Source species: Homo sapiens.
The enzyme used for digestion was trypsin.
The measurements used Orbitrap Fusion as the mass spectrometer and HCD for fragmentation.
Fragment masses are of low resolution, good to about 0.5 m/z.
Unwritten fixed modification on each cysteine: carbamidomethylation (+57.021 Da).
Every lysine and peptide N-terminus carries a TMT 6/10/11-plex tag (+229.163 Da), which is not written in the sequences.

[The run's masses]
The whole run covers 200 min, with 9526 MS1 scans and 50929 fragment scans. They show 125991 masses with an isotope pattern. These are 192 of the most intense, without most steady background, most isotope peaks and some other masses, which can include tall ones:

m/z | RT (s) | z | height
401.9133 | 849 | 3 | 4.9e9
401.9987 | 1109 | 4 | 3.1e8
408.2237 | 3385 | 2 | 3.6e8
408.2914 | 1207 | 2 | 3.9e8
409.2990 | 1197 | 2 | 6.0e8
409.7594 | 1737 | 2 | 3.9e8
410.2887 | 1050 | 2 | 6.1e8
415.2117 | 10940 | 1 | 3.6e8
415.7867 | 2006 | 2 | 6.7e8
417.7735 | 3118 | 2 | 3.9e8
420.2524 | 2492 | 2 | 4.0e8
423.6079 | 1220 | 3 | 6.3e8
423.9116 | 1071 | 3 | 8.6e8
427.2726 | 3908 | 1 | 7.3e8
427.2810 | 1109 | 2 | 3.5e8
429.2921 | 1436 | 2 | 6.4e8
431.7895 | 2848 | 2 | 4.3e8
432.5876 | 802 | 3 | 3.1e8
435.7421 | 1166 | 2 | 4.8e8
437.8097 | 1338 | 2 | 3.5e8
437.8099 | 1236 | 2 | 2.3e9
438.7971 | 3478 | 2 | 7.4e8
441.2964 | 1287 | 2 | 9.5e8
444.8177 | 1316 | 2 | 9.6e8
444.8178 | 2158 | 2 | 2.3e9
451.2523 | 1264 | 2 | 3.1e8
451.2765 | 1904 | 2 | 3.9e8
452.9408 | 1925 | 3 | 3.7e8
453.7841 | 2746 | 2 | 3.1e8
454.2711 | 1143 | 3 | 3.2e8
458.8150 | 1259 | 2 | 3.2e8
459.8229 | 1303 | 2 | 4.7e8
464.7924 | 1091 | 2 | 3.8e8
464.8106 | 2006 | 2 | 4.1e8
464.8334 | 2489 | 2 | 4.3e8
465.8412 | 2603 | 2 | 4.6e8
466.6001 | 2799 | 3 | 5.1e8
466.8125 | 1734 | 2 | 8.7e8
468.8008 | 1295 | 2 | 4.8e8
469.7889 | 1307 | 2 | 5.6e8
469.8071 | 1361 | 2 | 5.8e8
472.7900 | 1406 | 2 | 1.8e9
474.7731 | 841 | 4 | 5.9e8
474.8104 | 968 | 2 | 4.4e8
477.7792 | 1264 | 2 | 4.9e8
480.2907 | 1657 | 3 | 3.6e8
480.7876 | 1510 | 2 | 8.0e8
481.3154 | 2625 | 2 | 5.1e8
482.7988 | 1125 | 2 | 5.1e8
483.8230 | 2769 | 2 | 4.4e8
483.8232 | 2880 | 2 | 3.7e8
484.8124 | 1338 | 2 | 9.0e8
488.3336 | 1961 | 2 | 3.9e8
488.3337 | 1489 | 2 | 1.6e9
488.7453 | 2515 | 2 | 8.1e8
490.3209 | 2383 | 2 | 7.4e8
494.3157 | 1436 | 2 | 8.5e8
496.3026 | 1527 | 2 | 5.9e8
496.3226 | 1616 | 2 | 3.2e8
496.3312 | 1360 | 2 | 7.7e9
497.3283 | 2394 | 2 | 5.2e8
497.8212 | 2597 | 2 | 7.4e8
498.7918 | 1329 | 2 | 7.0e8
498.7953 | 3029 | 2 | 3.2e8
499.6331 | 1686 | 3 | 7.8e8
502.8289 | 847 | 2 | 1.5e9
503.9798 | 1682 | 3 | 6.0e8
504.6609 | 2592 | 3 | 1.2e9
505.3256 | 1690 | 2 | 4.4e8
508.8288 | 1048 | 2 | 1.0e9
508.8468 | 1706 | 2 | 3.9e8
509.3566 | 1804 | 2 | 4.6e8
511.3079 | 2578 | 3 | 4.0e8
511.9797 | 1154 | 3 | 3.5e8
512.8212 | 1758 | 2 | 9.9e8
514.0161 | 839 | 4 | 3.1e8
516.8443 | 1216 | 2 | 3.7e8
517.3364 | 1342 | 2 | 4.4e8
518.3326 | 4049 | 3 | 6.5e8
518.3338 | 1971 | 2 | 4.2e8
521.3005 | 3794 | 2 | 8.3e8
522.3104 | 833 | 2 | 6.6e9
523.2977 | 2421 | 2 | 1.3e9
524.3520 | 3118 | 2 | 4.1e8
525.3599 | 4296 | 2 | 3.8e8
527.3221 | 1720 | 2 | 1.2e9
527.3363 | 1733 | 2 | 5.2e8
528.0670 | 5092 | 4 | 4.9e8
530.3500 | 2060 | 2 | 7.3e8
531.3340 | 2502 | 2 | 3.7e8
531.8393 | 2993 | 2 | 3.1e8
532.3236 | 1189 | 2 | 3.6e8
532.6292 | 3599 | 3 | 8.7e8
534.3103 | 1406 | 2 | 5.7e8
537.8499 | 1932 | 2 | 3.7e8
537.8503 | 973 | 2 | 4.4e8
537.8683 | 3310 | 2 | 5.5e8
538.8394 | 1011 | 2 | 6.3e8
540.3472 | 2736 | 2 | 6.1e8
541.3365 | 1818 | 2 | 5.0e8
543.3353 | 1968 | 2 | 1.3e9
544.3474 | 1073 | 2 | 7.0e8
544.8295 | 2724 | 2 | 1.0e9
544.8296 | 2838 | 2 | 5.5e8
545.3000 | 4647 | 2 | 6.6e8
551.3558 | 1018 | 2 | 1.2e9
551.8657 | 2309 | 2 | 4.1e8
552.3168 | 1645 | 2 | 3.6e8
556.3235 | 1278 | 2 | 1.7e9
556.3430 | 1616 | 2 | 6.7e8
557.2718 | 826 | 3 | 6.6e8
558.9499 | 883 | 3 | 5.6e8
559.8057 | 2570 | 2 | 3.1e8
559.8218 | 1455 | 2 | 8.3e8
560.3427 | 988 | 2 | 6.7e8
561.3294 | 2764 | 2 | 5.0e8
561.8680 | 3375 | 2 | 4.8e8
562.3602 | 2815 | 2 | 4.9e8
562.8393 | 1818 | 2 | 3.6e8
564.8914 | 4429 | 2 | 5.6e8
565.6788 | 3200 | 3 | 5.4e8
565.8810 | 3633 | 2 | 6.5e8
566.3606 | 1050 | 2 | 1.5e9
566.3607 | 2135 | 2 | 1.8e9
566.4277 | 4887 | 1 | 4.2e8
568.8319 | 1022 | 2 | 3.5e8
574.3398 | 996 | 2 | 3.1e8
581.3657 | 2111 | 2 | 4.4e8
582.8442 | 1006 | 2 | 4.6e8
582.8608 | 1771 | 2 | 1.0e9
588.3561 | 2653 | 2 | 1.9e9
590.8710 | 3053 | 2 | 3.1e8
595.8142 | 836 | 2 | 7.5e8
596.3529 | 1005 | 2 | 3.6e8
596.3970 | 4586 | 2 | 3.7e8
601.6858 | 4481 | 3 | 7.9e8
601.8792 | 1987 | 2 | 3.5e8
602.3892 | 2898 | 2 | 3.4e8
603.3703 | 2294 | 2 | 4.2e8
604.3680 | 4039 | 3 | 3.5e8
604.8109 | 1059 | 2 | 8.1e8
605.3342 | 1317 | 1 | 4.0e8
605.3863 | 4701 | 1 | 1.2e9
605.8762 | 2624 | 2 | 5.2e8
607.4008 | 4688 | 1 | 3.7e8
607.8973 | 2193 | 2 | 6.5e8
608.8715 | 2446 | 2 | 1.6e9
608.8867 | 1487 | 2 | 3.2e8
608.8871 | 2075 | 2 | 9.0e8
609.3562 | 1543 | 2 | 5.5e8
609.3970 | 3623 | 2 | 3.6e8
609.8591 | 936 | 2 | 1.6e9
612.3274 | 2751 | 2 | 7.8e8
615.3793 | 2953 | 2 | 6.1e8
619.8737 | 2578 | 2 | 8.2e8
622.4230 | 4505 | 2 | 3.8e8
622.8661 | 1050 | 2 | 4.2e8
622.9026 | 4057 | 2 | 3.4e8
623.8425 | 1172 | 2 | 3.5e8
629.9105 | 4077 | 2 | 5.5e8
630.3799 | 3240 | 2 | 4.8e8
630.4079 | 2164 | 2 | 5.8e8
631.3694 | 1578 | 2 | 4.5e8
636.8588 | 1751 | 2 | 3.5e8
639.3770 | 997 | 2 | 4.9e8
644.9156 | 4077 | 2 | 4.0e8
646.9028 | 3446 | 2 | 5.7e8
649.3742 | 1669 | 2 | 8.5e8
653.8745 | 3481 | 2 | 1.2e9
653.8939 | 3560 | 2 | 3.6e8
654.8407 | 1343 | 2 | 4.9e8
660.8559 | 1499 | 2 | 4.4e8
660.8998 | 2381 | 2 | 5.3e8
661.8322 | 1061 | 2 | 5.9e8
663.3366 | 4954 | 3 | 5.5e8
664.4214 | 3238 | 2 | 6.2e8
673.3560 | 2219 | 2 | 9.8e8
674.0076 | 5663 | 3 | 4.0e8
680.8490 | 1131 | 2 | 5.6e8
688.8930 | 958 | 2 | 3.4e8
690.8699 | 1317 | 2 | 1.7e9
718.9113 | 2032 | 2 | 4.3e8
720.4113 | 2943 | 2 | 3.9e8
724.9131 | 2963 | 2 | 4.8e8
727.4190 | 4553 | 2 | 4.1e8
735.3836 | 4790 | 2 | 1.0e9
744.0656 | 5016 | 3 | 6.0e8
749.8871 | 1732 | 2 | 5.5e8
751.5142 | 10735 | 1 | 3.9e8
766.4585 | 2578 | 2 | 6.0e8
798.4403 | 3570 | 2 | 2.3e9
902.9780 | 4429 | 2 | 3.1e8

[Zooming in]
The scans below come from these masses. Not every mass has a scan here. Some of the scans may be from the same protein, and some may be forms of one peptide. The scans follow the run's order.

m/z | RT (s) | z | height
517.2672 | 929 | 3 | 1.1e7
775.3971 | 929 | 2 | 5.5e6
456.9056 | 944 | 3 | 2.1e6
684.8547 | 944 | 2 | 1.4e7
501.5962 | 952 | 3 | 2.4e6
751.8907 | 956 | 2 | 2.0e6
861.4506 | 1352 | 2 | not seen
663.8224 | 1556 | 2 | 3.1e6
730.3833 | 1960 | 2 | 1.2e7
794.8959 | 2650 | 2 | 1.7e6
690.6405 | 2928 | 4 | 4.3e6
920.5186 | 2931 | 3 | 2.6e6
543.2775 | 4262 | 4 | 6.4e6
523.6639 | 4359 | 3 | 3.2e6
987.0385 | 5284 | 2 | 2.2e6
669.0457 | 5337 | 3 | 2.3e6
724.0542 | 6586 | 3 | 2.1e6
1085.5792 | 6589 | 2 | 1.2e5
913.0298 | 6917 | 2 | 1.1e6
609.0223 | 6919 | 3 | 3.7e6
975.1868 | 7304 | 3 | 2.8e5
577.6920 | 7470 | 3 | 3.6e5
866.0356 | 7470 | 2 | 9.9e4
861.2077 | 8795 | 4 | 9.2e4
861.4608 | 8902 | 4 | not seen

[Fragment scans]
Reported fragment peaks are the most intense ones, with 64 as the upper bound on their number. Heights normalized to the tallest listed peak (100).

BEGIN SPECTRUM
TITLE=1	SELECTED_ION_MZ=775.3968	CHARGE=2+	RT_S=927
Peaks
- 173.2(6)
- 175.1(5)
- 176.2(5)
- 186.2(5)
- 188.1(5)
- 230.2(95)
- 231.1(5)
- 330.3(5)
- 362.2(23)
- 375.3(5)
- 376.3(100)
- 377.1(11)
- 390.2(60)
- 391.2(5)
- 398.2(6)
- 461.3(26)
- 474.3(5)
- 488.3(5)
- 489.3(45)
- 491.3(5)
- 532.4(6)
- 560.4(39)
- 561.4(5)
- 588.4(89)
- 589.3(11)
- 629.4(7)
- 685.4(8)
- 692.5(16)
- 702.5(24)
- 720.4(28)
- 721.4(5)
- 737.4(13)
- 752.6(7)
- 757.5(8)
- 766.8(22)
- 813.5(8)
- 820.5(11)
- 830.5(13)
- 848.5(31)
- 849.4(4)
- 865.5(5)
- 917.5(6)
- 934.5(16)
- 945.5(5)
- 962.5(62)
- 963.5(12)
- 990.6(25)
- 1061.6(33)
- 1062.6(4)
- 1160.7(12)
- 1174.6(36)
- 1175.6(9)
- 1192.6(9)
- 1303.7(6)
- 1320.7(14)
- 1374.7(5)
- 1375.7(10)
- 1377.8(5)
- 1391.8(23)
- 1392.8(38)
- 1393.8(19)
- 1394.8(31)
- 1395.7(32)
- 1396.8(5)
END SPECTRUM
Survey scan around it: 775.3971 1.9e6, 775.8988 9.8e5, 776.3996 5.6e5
Labelled peaks: y1+ (376.3) | y2+ (491.3) | y3+ (588.4) | y4+ (702.5) | y5+ (830.5) | y6+ (990.6) | y7+ (1061.6) | y8+ (1160.7) | b1+ (390.2) | b2+ (489.3) | b3+ (560.4) | b4+ (720.4) | b5+ (848.5) | b6+ (962.5) | b8+ (1174.6) | y2-NH3+ (474.3) | y4-NH3+ (685.4) | y5-NH3+ (813.5) | b6-NH3+ (945.5) | a1+ (362.2) | a2+ (461.3) | a3+ (532.4) | a5+ (820.5) | a6+ (934.5) | b1+ isotope (391.2) | b3+ isotope (561.4) | y3+ isotope (589.3) | b4+ isotope (721.4) | b5+ isotope (849.4) | b6+ isotope (963.5) | y7+ isotope (1062.6) | b8+ isotope (1175.6)
Best hit: CVACQNPDK [0.99]

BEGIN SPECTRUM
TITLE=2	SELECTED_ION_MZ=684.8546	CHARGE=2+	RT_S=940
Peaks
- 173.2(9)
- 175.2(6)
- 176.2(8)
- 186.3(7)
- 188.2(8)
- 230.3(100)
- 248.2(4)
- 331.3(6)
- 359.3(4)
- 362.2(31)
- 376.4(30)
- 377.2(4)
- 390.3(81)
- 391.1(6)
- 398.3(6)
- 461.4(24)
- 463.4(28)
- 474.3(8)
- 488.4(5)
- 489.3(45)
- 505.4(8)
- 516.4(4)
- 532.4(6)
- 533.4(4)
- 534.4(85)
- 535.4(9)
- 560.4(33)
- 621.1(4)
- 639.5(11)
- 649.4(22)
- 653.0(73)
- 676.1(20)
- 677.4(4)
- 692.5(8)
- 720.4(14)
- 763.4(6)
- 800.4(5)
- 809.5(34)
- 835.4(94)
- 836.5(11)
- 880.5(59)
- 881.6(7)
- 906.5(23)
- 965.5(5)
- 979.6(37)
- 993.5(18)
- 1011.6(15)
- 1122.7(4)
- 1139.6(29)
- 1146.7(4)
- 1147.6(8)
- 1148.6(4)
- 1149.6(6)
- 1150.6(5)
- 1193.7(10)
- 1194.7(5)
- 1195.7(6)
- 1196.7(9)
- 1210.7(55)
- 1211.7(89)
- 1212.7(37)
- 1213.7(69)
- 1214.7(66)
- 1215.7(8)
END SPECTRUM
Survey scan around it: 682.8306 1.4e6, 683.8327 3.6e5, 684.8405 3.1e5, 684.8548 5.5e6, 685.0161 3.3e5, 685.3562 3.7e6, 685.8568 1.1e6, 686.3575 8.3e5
Labelled peaks: y1+ (376.4) | y2+ (463.4) | y3+ (534.4) | y4+ (649.4) | y5+ (809.5) | y6+ (880.5) | y7+ (979.6) | b1+ (390.3) | b2+ (489.3) | b3+ (560.4) | b4+ (720.4) | b5+ (835.4) | b6+ (906.5) | b7+ (993.5) | y1-NH3+ (359.3) | y3-H2O+ (516.4) | a1+ (362.2) | a2+ (461.4) | a3+ (532.4) | a4+ (692.5) | a7+ (965.5) | precursor-H2O++ (676.1) | y1+ isotope (377.2) | b1+ isotope (391.1) | y3+ isotope (535.4) | b5+ isotope (836.5) | y6+ isotope (881.6)
Best hit: CVACDASK [0.99]

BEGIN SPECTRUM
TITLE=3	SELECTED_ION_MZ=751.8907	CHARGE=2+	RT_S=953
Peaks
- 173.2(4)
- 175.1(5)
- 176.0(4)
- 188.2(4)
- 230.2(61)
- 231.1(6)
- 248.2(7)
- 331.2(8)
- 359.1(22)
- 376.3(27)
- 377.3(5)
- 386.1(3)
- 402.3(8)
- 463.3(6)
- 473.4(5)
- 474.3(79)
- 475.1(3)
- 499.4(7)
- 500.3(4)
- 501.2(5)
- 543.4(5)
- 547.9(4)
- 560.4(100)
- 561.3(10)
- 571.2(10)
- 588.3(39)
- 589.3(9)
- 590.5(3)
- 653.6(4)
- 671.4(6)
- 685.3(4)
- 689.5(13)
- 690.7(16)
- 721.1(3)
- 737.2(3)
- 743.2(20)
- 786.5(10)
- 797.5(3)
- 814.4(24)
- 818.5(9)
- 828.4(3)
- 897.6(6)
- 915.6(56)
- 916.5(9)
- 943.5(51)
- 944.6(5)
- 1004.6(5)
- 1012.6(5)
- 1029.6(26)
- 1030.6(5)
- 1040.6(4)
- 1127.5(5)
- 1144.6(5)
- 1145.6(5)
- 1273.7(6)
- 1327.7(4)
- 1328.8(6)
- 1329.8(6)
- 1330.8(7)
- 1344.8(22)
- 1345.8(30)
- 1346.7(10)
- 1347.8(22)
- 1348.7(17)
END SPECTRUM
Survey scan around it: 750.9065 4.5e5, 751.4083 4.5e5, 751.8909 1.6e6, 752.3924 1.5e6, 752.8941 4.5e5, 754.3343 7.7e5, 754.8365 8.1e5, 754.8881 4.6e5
Labelled peaks: y1+ (376.3) | y2+ (463.3) | y4+ (689.5) | y5+ (818.5) | y6+ (915.6) | y7+ (1029.6) | y8+ (1144.6) | b1+ (359.1) | b2+ (474.3) | b3+ (588.3) | b4+ (685.3) | b5+ (814.4) | b6+ (943.5) | b7+ (1040.6) | b8+ (1127.5) | y3-NH3+ (543.4) | y4-H2O+ (671.4) | y6-H2O+ (897.6) | b3-NH3+ (571.2) | b5-NH3+ (797.5) | a1+ (331.2) | a5+ (786.5) | a3+ or y3+ (560.4) | precursor-H2O++ (743.2) | y1+ isotope (377.3) | b2+ isotope (475.1) | b3+ isotope (589.3) | y6+ isotope (916.5) | b6+ isotope (944.6) | y7+ isotope (1030.6)
Best hit: EDNPEEPSK [0.99]

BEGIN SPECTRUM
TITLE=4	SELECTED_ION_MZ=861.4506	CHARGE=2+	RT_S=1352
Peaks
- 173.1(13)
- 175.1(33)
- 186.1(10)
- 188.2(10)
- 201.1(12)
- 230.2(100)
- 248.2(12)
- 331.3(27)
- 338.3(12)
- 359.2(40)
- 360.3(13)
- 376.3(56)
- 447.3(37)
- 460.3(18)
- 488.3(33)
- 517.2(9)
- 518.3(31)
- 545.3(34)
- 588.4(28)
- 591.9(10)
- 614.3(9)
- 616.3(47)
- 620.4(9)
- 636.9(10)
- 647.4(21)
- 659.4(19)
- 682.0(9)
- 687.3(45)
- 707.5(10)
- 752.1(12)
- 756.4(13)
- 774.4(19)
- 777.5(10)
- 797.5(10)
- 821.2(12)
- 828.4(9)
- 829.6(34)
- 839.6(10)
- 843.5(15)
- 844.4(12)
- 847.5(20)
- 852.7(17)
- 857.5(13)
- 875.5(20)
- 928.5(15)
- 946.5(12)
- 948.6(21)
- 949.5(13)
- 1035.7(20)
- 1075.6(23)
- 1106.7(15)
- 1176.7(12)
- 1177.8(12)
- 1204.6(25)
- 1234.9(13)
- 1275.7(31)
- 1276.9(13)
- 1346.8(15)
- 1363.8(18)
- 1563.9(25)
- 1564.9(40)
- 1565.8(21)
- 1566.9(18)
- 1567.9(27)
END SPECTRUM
Labelled peaks: y1+ (376.3) | y2+ (447.3) | y3+ (518.3) | y4+ (647.4) | y6+ (847.5) | y7+ (948.6) | y8+ (1035.7) | y9+ (1106.7) | y10+ (1177.8) | y12+ (1363.8) | b1+ (359.2) | b2+ (488.3) | b3+ (545.3) | b4+ (616.3) | b5+ (687.3) | b6+ (774.4) | b7+ (875.5) | b8+ (946.5) | b9+ (1075.6) | b10+ (1204.6) | b11+ (1275.7) | b6-H2O+ (756.4) | b7-H2O+ (857.5) | b8-H2O+ (928.5) | a1+ (331.3) | a2+ (460.3) | a3+ (517.2) | a4+ (588.4) | a5+ (659.4) | b12+ or y12-NH3+ (1346.8) | precursor-H2O++ (852.7) | b1+ isotope (360.3) | y7+ isotope (949.5) | b11+ isotope (1276.9)
Best hit: EEGAASTAEEAAK [0.99]

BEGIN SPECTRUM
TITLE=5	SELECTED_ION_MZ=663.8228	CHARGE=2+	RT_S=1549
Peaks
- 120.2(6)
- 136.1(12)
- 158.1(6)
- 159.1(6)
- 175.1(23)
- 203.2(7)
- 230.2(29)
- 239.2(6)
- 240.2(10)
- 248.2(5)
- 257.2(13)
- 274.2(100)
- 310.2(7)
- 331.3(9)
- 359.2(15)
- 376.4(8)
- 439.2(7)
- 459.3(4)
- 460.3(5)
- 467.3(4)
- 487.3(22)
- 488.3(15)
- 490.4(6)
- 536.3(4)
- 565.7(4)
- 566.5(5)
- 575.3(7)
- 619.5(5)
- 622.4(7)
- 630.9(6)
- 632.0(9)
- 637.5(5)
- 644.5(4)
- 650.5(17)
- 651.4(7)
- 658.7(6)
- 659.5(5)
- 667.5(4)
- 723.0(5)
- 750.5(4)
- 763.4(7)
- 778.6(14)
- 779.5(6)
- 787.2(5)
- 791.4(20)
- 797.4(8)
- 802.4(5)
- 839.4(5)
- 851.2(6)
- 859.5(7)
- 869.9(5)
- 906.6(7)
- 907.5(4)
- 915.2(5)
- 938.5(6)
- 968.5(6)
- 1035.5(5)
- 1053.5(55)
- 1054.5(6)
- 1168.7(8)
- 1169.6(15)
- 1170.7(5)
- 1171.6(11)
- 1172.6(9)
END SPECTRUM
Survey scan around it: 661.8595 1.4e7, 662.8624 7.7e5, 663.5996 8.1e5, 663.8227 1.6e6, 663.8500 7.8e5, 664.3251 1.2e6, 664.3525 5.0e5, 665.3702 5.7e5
Labelled peaks: y1+ (175.1) | y2+ (274.2) | y4+ (536.3) | y7+ (839.4) | y8+ (968.5) | b1+ (359.2) | b2+ (488.3) | b3+ (575.3) | b5+ (791.4) | b6+ (938.5) | b7+ (1053.5) | y1-NH3+ (158.1) | y2-NH3+ (257.2) | b4-H2O+ (644.5) | b7-H2O+ (1035.5) | a1+ (331.3) | a2+ (460.3) | a5+ (763.4) | Imm-F (120.2) | b7+ isotope (1054.5)
Best hit: EESSEFDVR [0.99]

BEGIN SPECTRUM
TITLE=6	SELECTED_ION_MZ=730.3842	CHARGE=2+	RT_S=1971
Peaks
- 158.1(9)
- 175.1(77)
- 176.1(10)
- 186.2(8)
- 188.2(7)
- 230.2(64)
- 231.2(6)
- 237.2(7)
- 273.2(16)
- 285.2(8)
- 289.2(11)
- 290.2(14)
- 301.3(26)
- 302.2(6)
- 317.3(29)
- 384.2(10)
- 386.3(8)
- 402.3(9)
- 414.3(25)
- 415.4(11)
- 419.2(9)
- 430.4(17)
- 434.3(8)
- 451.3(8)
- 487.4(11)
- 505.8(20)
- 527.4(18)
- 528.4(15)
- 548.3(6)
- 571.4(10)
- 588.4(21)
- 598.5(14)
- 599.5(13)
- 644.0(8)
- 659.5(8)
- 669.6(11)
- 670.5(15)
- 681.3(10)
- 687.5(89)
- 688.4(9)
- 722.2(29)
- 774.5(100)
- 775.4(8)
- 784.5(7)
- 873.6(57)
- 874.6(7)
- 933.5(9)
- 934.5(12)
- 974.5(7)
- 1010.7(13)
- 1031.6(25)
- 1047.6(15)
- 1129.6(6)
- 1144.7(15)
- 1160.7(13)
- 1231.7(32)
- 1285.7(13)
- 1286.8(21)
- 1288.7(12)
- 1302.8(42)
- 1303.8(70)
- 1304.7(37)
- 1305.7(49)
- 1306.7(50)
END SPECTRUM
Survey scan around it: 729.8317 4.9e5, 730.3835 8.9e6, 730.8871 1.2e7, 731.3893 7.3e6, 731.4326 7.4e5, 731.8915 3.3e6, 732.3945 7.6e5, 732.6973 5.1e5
Labelled peaks: y1+ (175.1) | y2+ (290.2) | y3+ (419.2) | y4+ (548.3) | y8+ (933.5) | b1+ (301.3) | b2+ (414.3) | b3+ (527.4) | b4+ (598.5) | b5+ (669.6) | b10+ (1285.7) | y1-NH3+ (158.1) | a1+ (273.2) | a2+ (386.3)
Best hit: ALLAANEEEDR [0.99]

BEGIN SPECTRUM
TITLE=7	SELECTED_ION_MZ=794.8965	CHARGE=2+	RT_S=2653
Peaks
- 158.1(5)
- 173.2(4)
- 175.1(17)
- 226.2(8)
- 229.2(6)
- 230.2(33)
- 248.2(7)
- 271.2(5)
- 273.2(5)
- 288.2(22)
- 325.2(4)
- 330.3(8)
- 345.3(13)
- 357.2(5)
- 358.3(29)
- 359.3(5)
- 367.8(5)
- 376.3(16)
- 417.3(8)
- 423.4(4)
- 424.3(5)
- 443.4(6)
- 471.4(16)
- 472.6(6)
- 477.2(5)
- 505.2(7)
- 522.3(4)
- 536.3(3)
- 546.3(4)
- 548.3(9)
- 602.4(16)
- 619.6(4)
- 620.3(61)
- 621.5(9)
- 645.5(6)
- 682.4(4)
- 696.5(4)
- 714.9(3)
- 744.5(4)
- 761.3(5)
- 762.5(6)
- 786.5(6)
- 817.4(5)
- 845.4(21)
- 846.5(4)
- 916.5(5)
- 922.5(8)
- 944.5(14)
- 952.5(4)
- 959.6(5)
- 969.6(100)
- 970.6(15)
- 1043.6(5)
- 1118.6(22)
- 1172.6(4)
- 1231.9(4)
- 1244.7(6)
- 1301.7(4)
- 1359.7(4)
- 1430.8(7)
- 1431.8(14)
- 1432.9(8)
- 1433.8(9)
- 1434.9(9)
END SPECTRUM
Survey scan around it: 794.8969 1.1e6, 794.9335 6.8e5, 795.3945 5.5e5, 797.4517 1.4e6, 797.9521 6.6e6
Labelled peaks: y1+ (175.1) | y2+ (288.2) | y3+ (417.3) | y4+ (546.3) | y5+ (645.5) | y6+ (744.5) | y8+ (969.6) | y10+ (1244.7) | b1+ (345.3) | b2+ (505.2) | b3+ (620.3) | b5+ (845.4) | b6+ (944.5) | b7+ (1043.6) | b8+ (1172.6) | b9+ (1301.7) | y1-NH3+ (158.1) | y2-NH3+ (271.2) | y8-NH3+ (952.5) | b3-H2O+ (602.4) | a2+ (477.2) | a6+ (916.5) | b3+ isotope (621.5) | b5+ isotope (846.5) | y8+ isotope (970.6)
Best hit: DCDPQVVEEIR [0.99]

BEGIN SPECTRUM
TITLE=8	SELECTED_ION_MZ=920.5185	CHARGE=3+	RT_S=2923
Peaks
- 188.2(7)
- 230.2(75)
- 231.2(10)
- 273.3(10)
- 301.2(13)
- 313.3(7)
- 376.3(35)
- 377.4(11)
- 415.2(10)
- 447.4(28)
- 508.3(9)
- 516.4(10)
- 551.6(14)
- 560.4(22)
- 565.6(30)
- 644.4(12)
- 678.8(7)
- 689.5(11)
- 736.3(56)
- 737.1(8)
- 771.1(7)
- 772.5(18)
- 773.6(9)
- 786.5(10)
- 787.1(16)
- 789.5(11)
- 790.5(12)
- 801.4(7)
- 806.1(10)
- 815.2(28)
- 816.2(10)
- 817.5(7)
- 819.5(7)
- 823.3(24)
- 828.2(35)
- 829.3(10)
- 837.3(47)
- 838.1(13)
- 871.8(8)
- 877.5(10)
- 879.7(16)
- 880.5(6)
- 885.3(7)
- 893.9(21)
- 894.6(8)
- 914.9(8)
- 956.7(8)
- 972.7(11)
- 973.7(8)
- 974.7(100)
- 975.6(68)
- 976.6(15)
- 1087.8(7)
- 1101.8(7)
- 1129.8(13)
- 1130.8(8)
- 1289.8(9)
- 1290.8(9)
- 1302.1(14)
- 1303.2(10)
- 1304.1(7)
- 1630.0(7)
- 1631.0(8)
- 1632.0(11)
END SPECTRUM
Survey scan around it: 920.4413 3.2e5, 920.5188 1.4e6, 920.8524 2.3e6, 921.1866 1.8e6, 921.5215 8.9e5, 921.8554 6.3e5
Labelled peaks: y1+ (376.3) | y2+ (447.4) | y3+ (560.4) | y4+ (689.5) | y5+ (790.5) | y6+ (877.5) | y7+ (974.7) | y8+ (1087.8) | y10+ (1289.8) | y13+ (1631.0) | b1+ (301.2) | b3+ (516.4) | b4+ (644.4) | b6+ (1129.8) | b6++ (565.6) | b8++ (678.8) | b9++ (736.3) | b10++ (786.5) | b11++ (837.3) | b12++ (893.9) | y7-H2O+ (956.7) | b11-H2O++ (828.2) | a1+ (273.3) | a6+ (1101.8) | b5+ or y5-H2O+ (772.5) | precursor-H2O+++ (914.9) | y1+ isotope (377.4) | y7+ isotope (975.6) | b6+ isotope (1130.8) | y10+ isotope (1290.8)
Best hit: ASQQQKPEDTTIPSTELAK [0.99]

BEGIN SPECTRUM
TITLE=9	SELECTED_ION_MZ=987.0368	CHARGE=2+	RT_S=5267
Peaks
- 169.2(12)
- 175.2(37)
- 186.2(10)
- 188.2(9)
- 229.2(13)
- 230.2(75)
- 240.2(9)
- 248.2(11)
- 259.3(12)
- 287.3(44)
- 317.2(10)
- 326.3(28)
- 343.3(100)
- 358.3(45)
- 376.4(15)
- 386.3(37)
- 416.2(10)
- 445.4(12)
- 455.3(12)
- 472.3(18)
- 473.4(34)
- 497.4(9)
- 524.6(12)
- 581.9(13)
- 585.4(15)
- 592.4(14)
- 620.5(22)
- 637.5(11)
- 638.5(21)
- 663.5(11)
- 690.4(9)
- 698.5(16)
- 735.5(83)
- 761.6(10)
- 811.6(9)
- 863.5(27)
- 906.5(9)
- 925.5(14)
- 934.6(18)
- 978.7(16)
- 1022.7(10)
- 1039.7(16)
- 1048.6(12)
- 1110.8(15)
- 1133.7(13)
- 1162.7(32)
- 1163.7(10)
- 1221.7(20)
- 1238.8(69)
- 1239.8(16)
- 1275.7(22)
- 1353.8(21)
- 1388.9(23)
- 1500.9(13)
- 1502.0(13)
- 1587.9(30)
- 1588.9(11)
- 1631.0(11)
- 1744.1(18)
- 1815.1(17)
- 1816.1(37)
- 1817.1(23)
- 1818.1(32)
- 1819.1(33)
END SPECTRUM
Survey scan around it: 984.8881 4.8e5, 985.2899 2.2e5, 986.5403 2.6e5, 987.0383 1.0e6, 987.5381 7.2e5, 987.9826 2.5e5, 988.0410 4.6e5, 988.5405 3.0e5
Labelled peaks: y1+ (175.2) | y3+ (343.3) | y4+ (472.3) | y5+ (585.4) | y6+ (698.5) | y7+ (811.6) | y8+ (925.5) | y9+ (1039.7) | y10+ (1110.8) | y11+ (1238.8) | y12+ (1353.8) | y13+ (1500.9) | y14+ (1587.9) | b1+ (287.3) | b2+ (386.3) | b3+ (473.4) | b4+ (620.5) | b5+ (735.5) | b6+ (863.5) | b7+ (934.6) | b8+ (1048.6) | b9+ (1162.7) | b10+ (1275.7) | b11+ (1388.9) | b13+ (1631.0) | y2-NH3+ (229.2) | y3-NH3+ (326.3) | y9-NH3+ (1022.7) | y11-NH3+ (1221.7) | a1+ (259.3) | a2+ (358.3) | a3+ (445.4) | a4+ (592.4) | a7+ (906.5) | b3-H2O+ or y4-NH3+ (455.3) | b9+ isotope (1163.7) | y11+ isotope (1239.8) | y14+ isotope (1588.9)
Best hit: GVSFDQANNLLIEPAR [0.99]

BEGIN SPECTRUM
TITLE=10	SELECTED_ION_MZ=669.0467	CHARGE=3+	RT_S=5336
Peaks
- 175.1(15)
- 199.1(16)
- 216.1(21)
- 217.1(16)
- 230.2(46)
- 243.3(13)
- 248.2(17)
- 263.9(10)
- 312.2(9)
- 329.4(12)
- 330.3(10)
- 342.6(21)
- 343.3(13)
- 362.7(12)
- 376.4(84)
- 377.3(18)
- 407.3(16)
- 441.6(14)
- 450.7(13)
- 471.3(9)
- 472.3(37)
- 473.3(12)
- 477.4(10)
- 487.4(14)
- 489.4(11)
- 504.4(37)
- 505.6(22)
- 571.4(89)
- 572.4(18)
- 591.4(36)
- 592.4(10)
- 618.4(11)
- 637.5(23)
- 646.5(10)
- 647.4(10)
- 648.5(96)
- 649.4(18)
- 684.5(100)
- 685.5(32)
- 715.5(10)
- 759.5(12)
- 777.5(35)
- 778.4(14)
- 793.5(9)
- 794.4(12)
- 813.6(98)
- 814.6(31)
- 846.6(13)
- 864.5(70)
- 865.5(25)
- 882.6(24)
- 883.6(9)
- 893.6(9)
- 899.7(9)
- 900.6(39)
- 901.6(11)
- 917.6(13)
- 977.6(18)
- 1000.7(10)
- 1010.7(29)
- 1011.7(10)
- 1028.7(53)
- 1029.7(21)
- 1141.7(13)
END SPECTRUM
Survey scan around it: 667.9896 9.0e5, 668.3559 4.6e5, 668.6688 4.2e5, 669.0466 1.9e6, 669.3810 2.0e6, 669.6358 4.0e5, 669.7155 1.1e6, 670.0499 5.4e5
Labelled peaks: y1+ (376.4) | y2+ (504.4) | y3+ (591.4) | y4+ (648.5) | y5+ (777.5) | y6+ (864.5) | y7+ (977.6) | y7++ (489.4) | b1+ (343.3) | b2+ (472.3) | b4+ (684.5) | b5+ (813.6) | b6+ (900.6) | b7+ (1028.7) | b8+ (1141.7) | y2-NH3+ (487.4) | y5-H2O+ (759.5) | y6-H2O+ (846.6) | b6-H2O+ (882.6) | b7-H2O+ (1010.7) | b3+ or b8++ (571.4) | y1+ isotope (377.3) | b2+ isotope (473.3) | y3+ isotope (592.4) | y4+ isotope (649.4) | b4+ isotope (685.5) | y5+ isotope (778.4) | b5+ isotope (814.6) | y6+ isotope (865.5) | b6-H2O+ isotope (883.6) | b6+ isotope (901.6) | b7-H2O+ isotope (1011.7) | b7+ isotope (1029.7)
Best hit: LEVLESQLSEGSQK [0.99]

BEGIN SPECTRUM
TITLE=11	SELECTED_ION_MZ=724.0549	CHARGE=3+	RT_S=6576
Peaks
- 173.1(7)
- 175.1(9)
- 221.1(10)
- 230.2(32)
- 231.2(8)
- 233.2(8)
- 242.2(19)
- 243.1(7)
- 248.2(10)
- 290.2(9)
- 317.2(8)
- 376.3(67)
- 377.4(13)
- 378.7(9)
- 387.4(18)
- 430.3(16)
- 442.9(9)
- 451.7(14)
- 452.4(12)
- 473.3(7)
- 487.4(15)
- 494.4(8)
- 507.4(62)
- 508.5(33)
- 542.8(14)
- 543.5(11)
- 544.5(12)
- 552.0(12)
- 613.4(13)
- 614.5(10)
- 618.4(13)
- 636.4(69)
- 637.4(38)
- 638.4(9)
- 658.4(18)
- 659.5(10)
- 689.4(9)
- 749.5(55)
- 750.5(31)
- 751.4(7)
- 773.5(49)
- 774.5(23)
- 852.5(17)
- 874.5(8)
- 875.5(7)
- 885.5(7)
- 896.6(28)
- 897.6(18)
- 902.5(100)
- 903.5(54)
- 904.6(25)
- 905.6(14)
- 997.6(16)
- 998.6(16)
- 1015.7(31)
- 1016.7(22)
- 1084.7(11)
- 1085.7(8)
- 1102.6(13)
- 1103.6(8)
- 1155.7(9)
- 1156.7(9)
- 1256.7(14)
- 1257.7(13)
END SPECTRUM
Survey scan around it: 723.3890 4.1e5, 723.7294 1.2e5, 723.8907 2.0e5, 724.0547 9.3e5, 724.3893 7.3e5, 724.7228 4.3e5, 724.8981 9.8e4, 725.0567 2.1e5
Labelled peaks: y1+ (376.3) | y2+ (507.4) | y3+ (636.4) | y4+ (749.5) | y5+ (896.6) | y6+ (997.6) | y8+ (1155.7) | b1+ (317.2) | b2+ (430.3) | b3+ (487.4) | b4+ (544.5) | b5+ (658.4) | b6+ (773.5) | b6++ (387.4) | b7+ (902.5) | b8+ (1015.7) | b9+ (1102.6) | b9++ (552.0) | y3-H2O+ (618.4) | b7-NH3+ (885.5) | b9-H2O+ (1084.7) | b9-H2O++ (542.8) | b11-H2O+ (1256.7) | a7+ (874.5) | y1+ isotope (377.4) | y3+ isotope (637.4) | y4+ isotope (750.5) | b6+ isotope (774.5) | y5+ isotope (897.6) | b7+ isotope (903.5) | b8+ isotope (1016.7) | b9-H2O+ isotope (1085.7) | b9+ isotope (1103.6) | b11-H2O+ isotope (1257.7)
Best hit: SLGGNDELSATFLEMK [0.99]

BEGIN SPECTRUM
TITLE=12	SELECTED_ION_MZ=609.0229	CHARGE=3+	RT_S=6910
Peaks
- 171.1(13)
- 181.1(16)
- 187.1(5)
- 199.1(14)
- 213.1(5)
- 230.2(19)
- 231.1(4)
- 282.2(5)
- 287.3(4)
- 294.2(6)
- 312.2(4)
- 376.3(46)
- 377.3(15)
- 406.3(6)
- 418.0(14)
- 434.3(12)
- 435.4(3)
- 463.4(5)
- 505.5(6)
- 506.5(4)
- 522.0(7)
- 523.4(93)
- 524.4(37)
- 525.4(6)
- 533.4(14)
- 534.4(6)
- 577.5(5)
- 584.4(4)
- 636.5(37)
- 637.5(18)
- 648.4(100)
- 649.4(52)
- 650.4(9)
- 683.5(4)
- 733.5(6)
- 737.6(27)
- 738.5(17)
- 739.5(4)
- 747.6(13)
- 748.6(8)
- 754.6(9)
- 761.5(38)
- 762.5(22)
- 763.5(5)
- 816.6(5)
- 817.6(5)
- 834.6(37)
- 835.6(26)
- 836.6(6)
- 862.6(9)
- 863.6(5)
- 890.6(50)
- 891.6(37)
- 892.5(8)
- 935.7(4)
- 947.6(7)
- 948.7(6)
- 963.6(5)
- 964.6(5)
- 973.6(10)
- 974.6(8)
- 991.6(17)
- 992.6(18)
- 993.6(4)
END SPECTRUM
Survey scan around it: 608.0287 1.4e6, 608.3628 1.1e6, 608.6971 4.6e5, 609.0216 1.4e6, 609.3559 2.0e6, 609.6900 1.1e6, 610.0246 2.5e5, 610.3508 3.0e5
Labelled peaks: y1+ (376.3) | y2+ (523.4) | y3+ (636.5) | y4+ (737.6) | y5+ (834.6) | y5++ (418.0) | y6+ (935.7) | b1+ (287.3) | b2+ (434.3) | b3+ (533.4) | b4+ (648.4) | b5+ (761.5) | b6+ (890.6) | b7+ (991.6) | y5-H2O+ (816.6) | b7-H2O+ (973.6) | a2+ (406.3) | a5+ (733.5) | y1+ isotope (377.3) | b2+ isotope (435.4) | y2+ isotope (524.4) | b3+ isotope (534.4) | y3+ isotope (637.5) | b4+ isotope (649.4) | y4+ isotope (738.5) | b5+ isotope (762.5)
Best hit: GFVDIETPTLFK [0.99]

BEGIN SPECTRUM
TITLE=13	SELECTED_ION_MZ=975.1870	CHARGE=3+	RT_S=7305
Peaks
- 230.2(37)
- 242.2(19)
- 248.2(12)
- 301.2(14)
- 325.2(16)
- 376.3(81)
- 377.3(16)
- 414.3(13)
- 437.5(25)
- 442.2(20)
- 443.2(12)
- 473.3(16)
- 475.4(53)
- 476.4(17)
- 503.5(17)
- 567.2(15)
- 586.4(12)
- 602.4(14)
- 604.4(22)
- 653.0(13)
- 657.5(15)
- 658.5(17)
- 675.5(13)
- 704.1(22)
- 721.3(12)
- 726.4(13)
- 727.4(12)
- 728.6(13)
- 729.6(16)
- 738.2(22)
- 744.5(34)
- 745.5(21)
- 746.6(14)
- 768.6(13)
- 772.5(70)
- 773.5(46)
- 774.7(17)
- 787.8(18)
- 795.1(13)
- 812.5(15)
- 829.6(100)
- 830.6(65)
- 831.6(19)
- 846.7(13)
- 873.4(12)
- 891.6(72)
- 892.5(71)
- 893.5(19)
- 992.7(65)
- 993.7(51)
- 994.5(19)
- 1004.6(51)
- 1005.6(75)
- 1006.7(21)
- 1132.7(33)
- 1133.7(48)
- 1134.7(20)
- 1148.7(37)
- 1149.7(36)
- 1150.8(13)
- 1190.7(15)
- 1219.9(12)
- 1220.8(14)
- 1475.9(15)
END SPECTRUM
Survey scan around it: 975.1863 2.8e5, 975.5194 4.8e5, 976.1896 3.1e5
Labelled peaks: y1+ (376.3) | y2+ (475.4) | y3+ (604.4) | y4+ (675.5) | y5+ (772.5) | y6+ (829.6) | y7+ (992.7) | y9+ (1148.7) | y10+ (1219.9) | b2+ (442.2) | b4+ (586.4) | b6+ (744.5) | b7+ (891.6) | b8+ (1004.6) | b9+ (1132.7) | y4-NH3+ (658.5) | y6-NH3+ (812.5) | b6-H2O+ (726.4) | a2+ (414.3) | b5+ or y4-H2O+ (657.5) | y1+ isotope (377.3) | y2+ isotope (476.4) | b6+ isotope (745.5) | y6+ isotope (830.6) | y7+ isotope (993.7)
Best hit: PDGSASFLQGDTSVLAGVYGPAEVK [0.99]

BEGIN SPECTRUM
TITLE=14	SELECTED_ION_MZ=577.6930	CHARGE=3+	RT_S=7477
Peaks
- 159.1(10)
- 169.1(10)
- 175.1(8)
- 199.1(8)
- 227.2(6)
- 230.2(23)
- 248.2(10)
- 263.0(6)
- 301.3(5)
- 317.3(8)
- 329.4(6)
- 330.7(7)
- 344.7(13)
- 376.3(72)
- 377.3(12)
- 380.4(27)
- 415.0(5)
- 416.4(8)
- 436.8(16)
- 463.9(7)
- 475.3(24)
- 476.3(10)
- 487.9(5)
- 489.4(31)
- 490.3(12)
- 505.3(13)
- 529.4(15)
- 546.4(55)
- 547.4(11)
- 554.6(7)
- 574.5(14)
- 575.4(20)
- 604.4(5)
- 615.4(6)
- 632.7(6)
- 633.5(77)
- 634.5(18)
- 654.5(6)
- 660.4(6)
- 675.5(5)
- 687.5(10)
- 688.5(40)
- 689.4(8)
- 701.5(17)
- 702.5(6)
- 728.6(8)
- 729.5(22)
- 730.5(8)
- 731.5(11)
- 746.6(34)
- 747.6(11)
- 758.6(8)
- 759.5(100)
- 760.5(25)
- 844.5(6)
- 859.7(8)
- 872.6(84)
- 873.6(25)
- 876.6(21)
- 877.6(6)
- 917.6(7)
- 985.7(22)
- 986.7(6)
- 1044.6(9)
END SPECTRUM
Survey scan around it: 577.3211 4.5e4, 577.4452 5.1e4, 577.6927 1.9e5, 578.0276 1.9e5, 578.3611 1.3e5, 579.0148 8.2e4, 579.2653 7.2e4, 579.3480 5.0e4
Labelled peaks: y1+ (376.3) | y2+ (489.4) | y3+ (546.4) | y4+ (633.5) | y4++ (317.3) | y5+ (746.6) | y6+ (859.7) | b1+ (301.3) | b4+ (575.4) | b5+ (688.5) | b5++ (344.7) | b6+ (759.5) | b6++ (380.4) | b7+ (872.6) | b7++ (436.8) | b8+ (985.7) | y3-NH3+ (529.4) | y4-H2O+ (615.4) | y5-H2O+ (728.6) | y5-NH3+ (729.5) | a5+ (660.4) | y1+ isotope (377.3) | y3+ isotope (547.4) | y4+ isotope (634.5) | b5+ isotope (689.4) | y5-NH3+ isotope (730.5) | y5+ isotope (747.6) | b6+ isotope (760.5) | b7+ isotope (873.6) | b8+ isotope (986.7)
Best hit: ACGGIALILSGLK [0.99]

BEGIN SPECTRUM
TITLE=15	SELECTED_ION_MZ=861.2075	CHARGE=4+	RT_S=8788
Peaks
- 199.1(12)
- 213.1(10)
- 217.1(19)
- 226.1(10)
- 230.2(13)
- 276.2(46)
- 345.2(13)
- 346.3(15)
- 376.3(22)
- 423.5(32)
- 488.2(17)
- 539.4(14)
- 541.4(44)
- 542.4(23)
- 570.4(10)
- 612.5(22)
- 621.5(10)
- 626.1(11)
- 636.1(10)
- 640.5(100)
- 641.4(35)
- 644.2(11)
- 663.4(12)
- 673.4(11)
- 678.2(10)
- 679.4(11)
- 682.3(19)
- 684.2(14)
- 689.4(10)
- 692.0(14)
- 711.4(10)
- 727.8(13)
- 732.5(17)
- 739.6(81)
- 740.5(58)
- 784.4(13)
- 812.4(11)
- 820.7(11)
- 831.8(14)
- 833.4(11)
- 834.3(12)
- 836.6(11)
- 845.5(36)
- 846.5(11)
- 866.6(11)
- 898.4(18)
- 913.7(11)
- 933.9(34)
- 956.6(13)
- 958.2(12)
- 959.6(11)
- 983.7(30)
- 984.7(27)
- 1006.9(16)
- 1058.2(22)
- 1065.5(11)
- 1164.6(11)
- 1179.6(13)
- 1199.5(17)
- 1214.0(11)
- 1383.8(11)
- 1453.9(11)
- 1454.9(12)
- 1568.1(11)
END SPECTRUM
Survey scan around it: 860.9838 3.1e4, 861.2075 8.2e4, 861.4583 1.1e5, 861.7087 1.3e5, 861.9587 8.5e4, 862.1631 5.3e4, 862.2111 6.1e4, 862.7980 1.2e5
Labelled peaks: y2+ (276.2) | y4+ (488.2) | y5+ (845.5) | y5++ (423.5) | y10++ (692.0) | y11+ (1453.9) | y11++ (727.8) | y13++ (833.4) | y14++ (898.4) | y15++ (933.9) | y20+++ (820.7) | b1+ (345.2) | b3+ (541.4) | b4+ (640.5) | b5+ (739.6) | b6+ (836.6) | b7+ (983.7) | a4+ (612.5) | b4+ isotope (641.4) | y5+ isotope (846.5)
Best hit: DPVVVPFPTM(ox)TFAEVLATYGTDKPDTR [0.99]

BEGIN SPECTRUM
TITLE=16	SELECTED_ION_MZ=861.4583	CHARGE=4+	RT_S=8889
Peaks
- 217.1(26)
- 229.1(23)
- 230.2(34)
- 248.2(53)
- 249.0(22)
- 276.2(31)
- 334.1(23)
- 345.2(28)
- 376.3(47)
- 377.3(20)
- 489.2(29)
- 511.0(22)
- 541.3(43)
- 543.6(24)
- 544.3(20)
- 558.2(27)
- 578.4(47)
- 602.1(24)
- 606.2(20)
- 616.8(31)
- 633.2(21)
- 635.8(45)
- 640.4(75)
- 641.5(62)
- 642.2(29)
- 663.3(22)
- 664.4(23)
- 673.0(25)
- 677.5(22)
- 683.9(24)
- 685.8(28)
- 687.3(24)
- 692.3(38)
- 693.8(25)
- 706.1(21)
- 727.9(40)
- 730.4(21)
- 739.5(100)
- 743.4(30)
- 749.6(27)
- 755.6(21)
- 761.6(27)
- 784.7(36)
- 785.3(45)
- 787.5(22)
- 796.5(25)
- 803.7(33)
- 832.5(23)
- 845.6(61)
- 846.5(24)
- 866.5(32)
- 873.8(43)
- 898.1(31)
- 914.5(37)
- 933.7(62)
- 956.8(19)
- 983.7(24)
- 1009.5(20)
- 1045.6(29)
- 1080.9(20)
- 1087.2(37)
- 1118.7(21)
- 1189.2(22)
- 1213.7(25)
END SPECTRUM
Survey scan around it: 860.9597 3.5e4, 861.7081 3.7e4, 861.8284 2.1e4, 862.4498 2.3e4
Labelled peaks: y2+ (276.2) | y5+ (845.6) | y8+ (1118.7) | y14++ (898.1) | y15++ (933.7) | b1+ (345.2) | b3+ (541.3) | b4+ (640.4) | b5+ (739.5) | b7+ (983.7) | y5+ isotope (846.5)
Best hit: DPVVVPFPTM(ox)TFAEVLATYGTDKPDTR selected as M+1 [0.99]

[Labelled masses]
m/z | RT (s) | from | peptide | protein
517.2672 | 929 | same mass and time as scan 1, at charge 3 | CVACQNPDK | RANBP2
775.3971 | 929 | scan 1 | CVACQNPDK | RANBP2
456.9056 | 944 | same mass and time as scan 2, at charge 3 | CVACDASK | RANBP2
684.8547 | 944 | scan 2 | CVACDASK | RANBP2
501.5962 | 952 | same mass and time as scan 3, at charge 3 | EDNPEEPSK | LCOR
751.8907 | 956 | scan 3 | EDNPEEPSK | LCOR
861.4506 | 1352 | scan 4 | EEGAASTAEEAAK | METAP2
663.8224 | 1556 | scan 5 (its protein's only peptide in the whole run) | EESSEFDVR | NEPRO (rests on one peptide)
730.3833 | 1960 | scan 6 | ALLAANEEEDR | NOM1
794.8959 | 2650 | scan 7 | DCDPQVVEEIR | MND1
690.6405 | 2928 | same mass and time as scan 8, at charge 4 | ASQQQKPEDTTIPSTELAK | PSMD8
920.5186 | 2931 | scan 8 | ASQQQKPEDTTIPSTELAK | PSMD8
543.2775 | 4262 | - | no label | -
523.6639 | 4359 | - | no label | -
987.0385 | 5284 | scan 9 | GVSFDQANNLLIEPAR | SCRIB
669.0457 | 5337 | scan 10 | LEVLESQLSEGSQK | MND1
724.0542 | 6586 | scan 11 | SLGGNDELSATFLEMK | RANBP2 (or a close relative)
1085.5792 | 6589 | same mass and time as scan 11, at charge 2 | SLGGNDELSATFLEMK | RANBP2 (or a close relative)
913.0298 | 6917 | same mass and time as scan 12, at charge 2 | GFVDIETPTLFK | DARS2
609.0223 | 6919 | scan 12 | GFVDIETPTLFK | DARS2
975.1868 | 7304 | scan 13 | PDGSASFLQGDTSVLAGVYGPAEVK | EXOSC5
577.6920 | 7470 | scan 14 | ACGGIALILSGLK | TPP2
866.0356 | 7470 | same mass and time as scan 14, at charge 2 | ACGGIALILSGLK | TPP2
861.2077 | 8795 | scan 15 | DPVVVPFPTM(ox)TFAEVLATYGTDKPDTR | DARS2
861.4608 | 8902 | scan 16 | DPVVVPFPTM(ox)TFAEVLATYGTDKPDTR selected as M+1 | DARS2

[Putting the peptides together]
- Scans 1, 2 and 11: 3 peptides of E3 SUMO-protein ligase RanBP2 (RANBP2, P49792). These scans cover residues 271-286, 1563-1571 and 1801-1808 of its 3224 residues. 1 of the peptides could also come from a close relative.
- Scans 7 and 10: 2 peptides of Meiotic nuclear division protein 1 homolog (MND1, Q9BWT6). These scans cover residues 86-99 and 146-156 of its 205 residues.
- Scans 12, 15 and 16: 2 peptides of Aspartate--tRNA ligase, mitochondrial (DARS2, Q6PI48). These scans cover residues 206-217 and 310-336 of its 645 residues.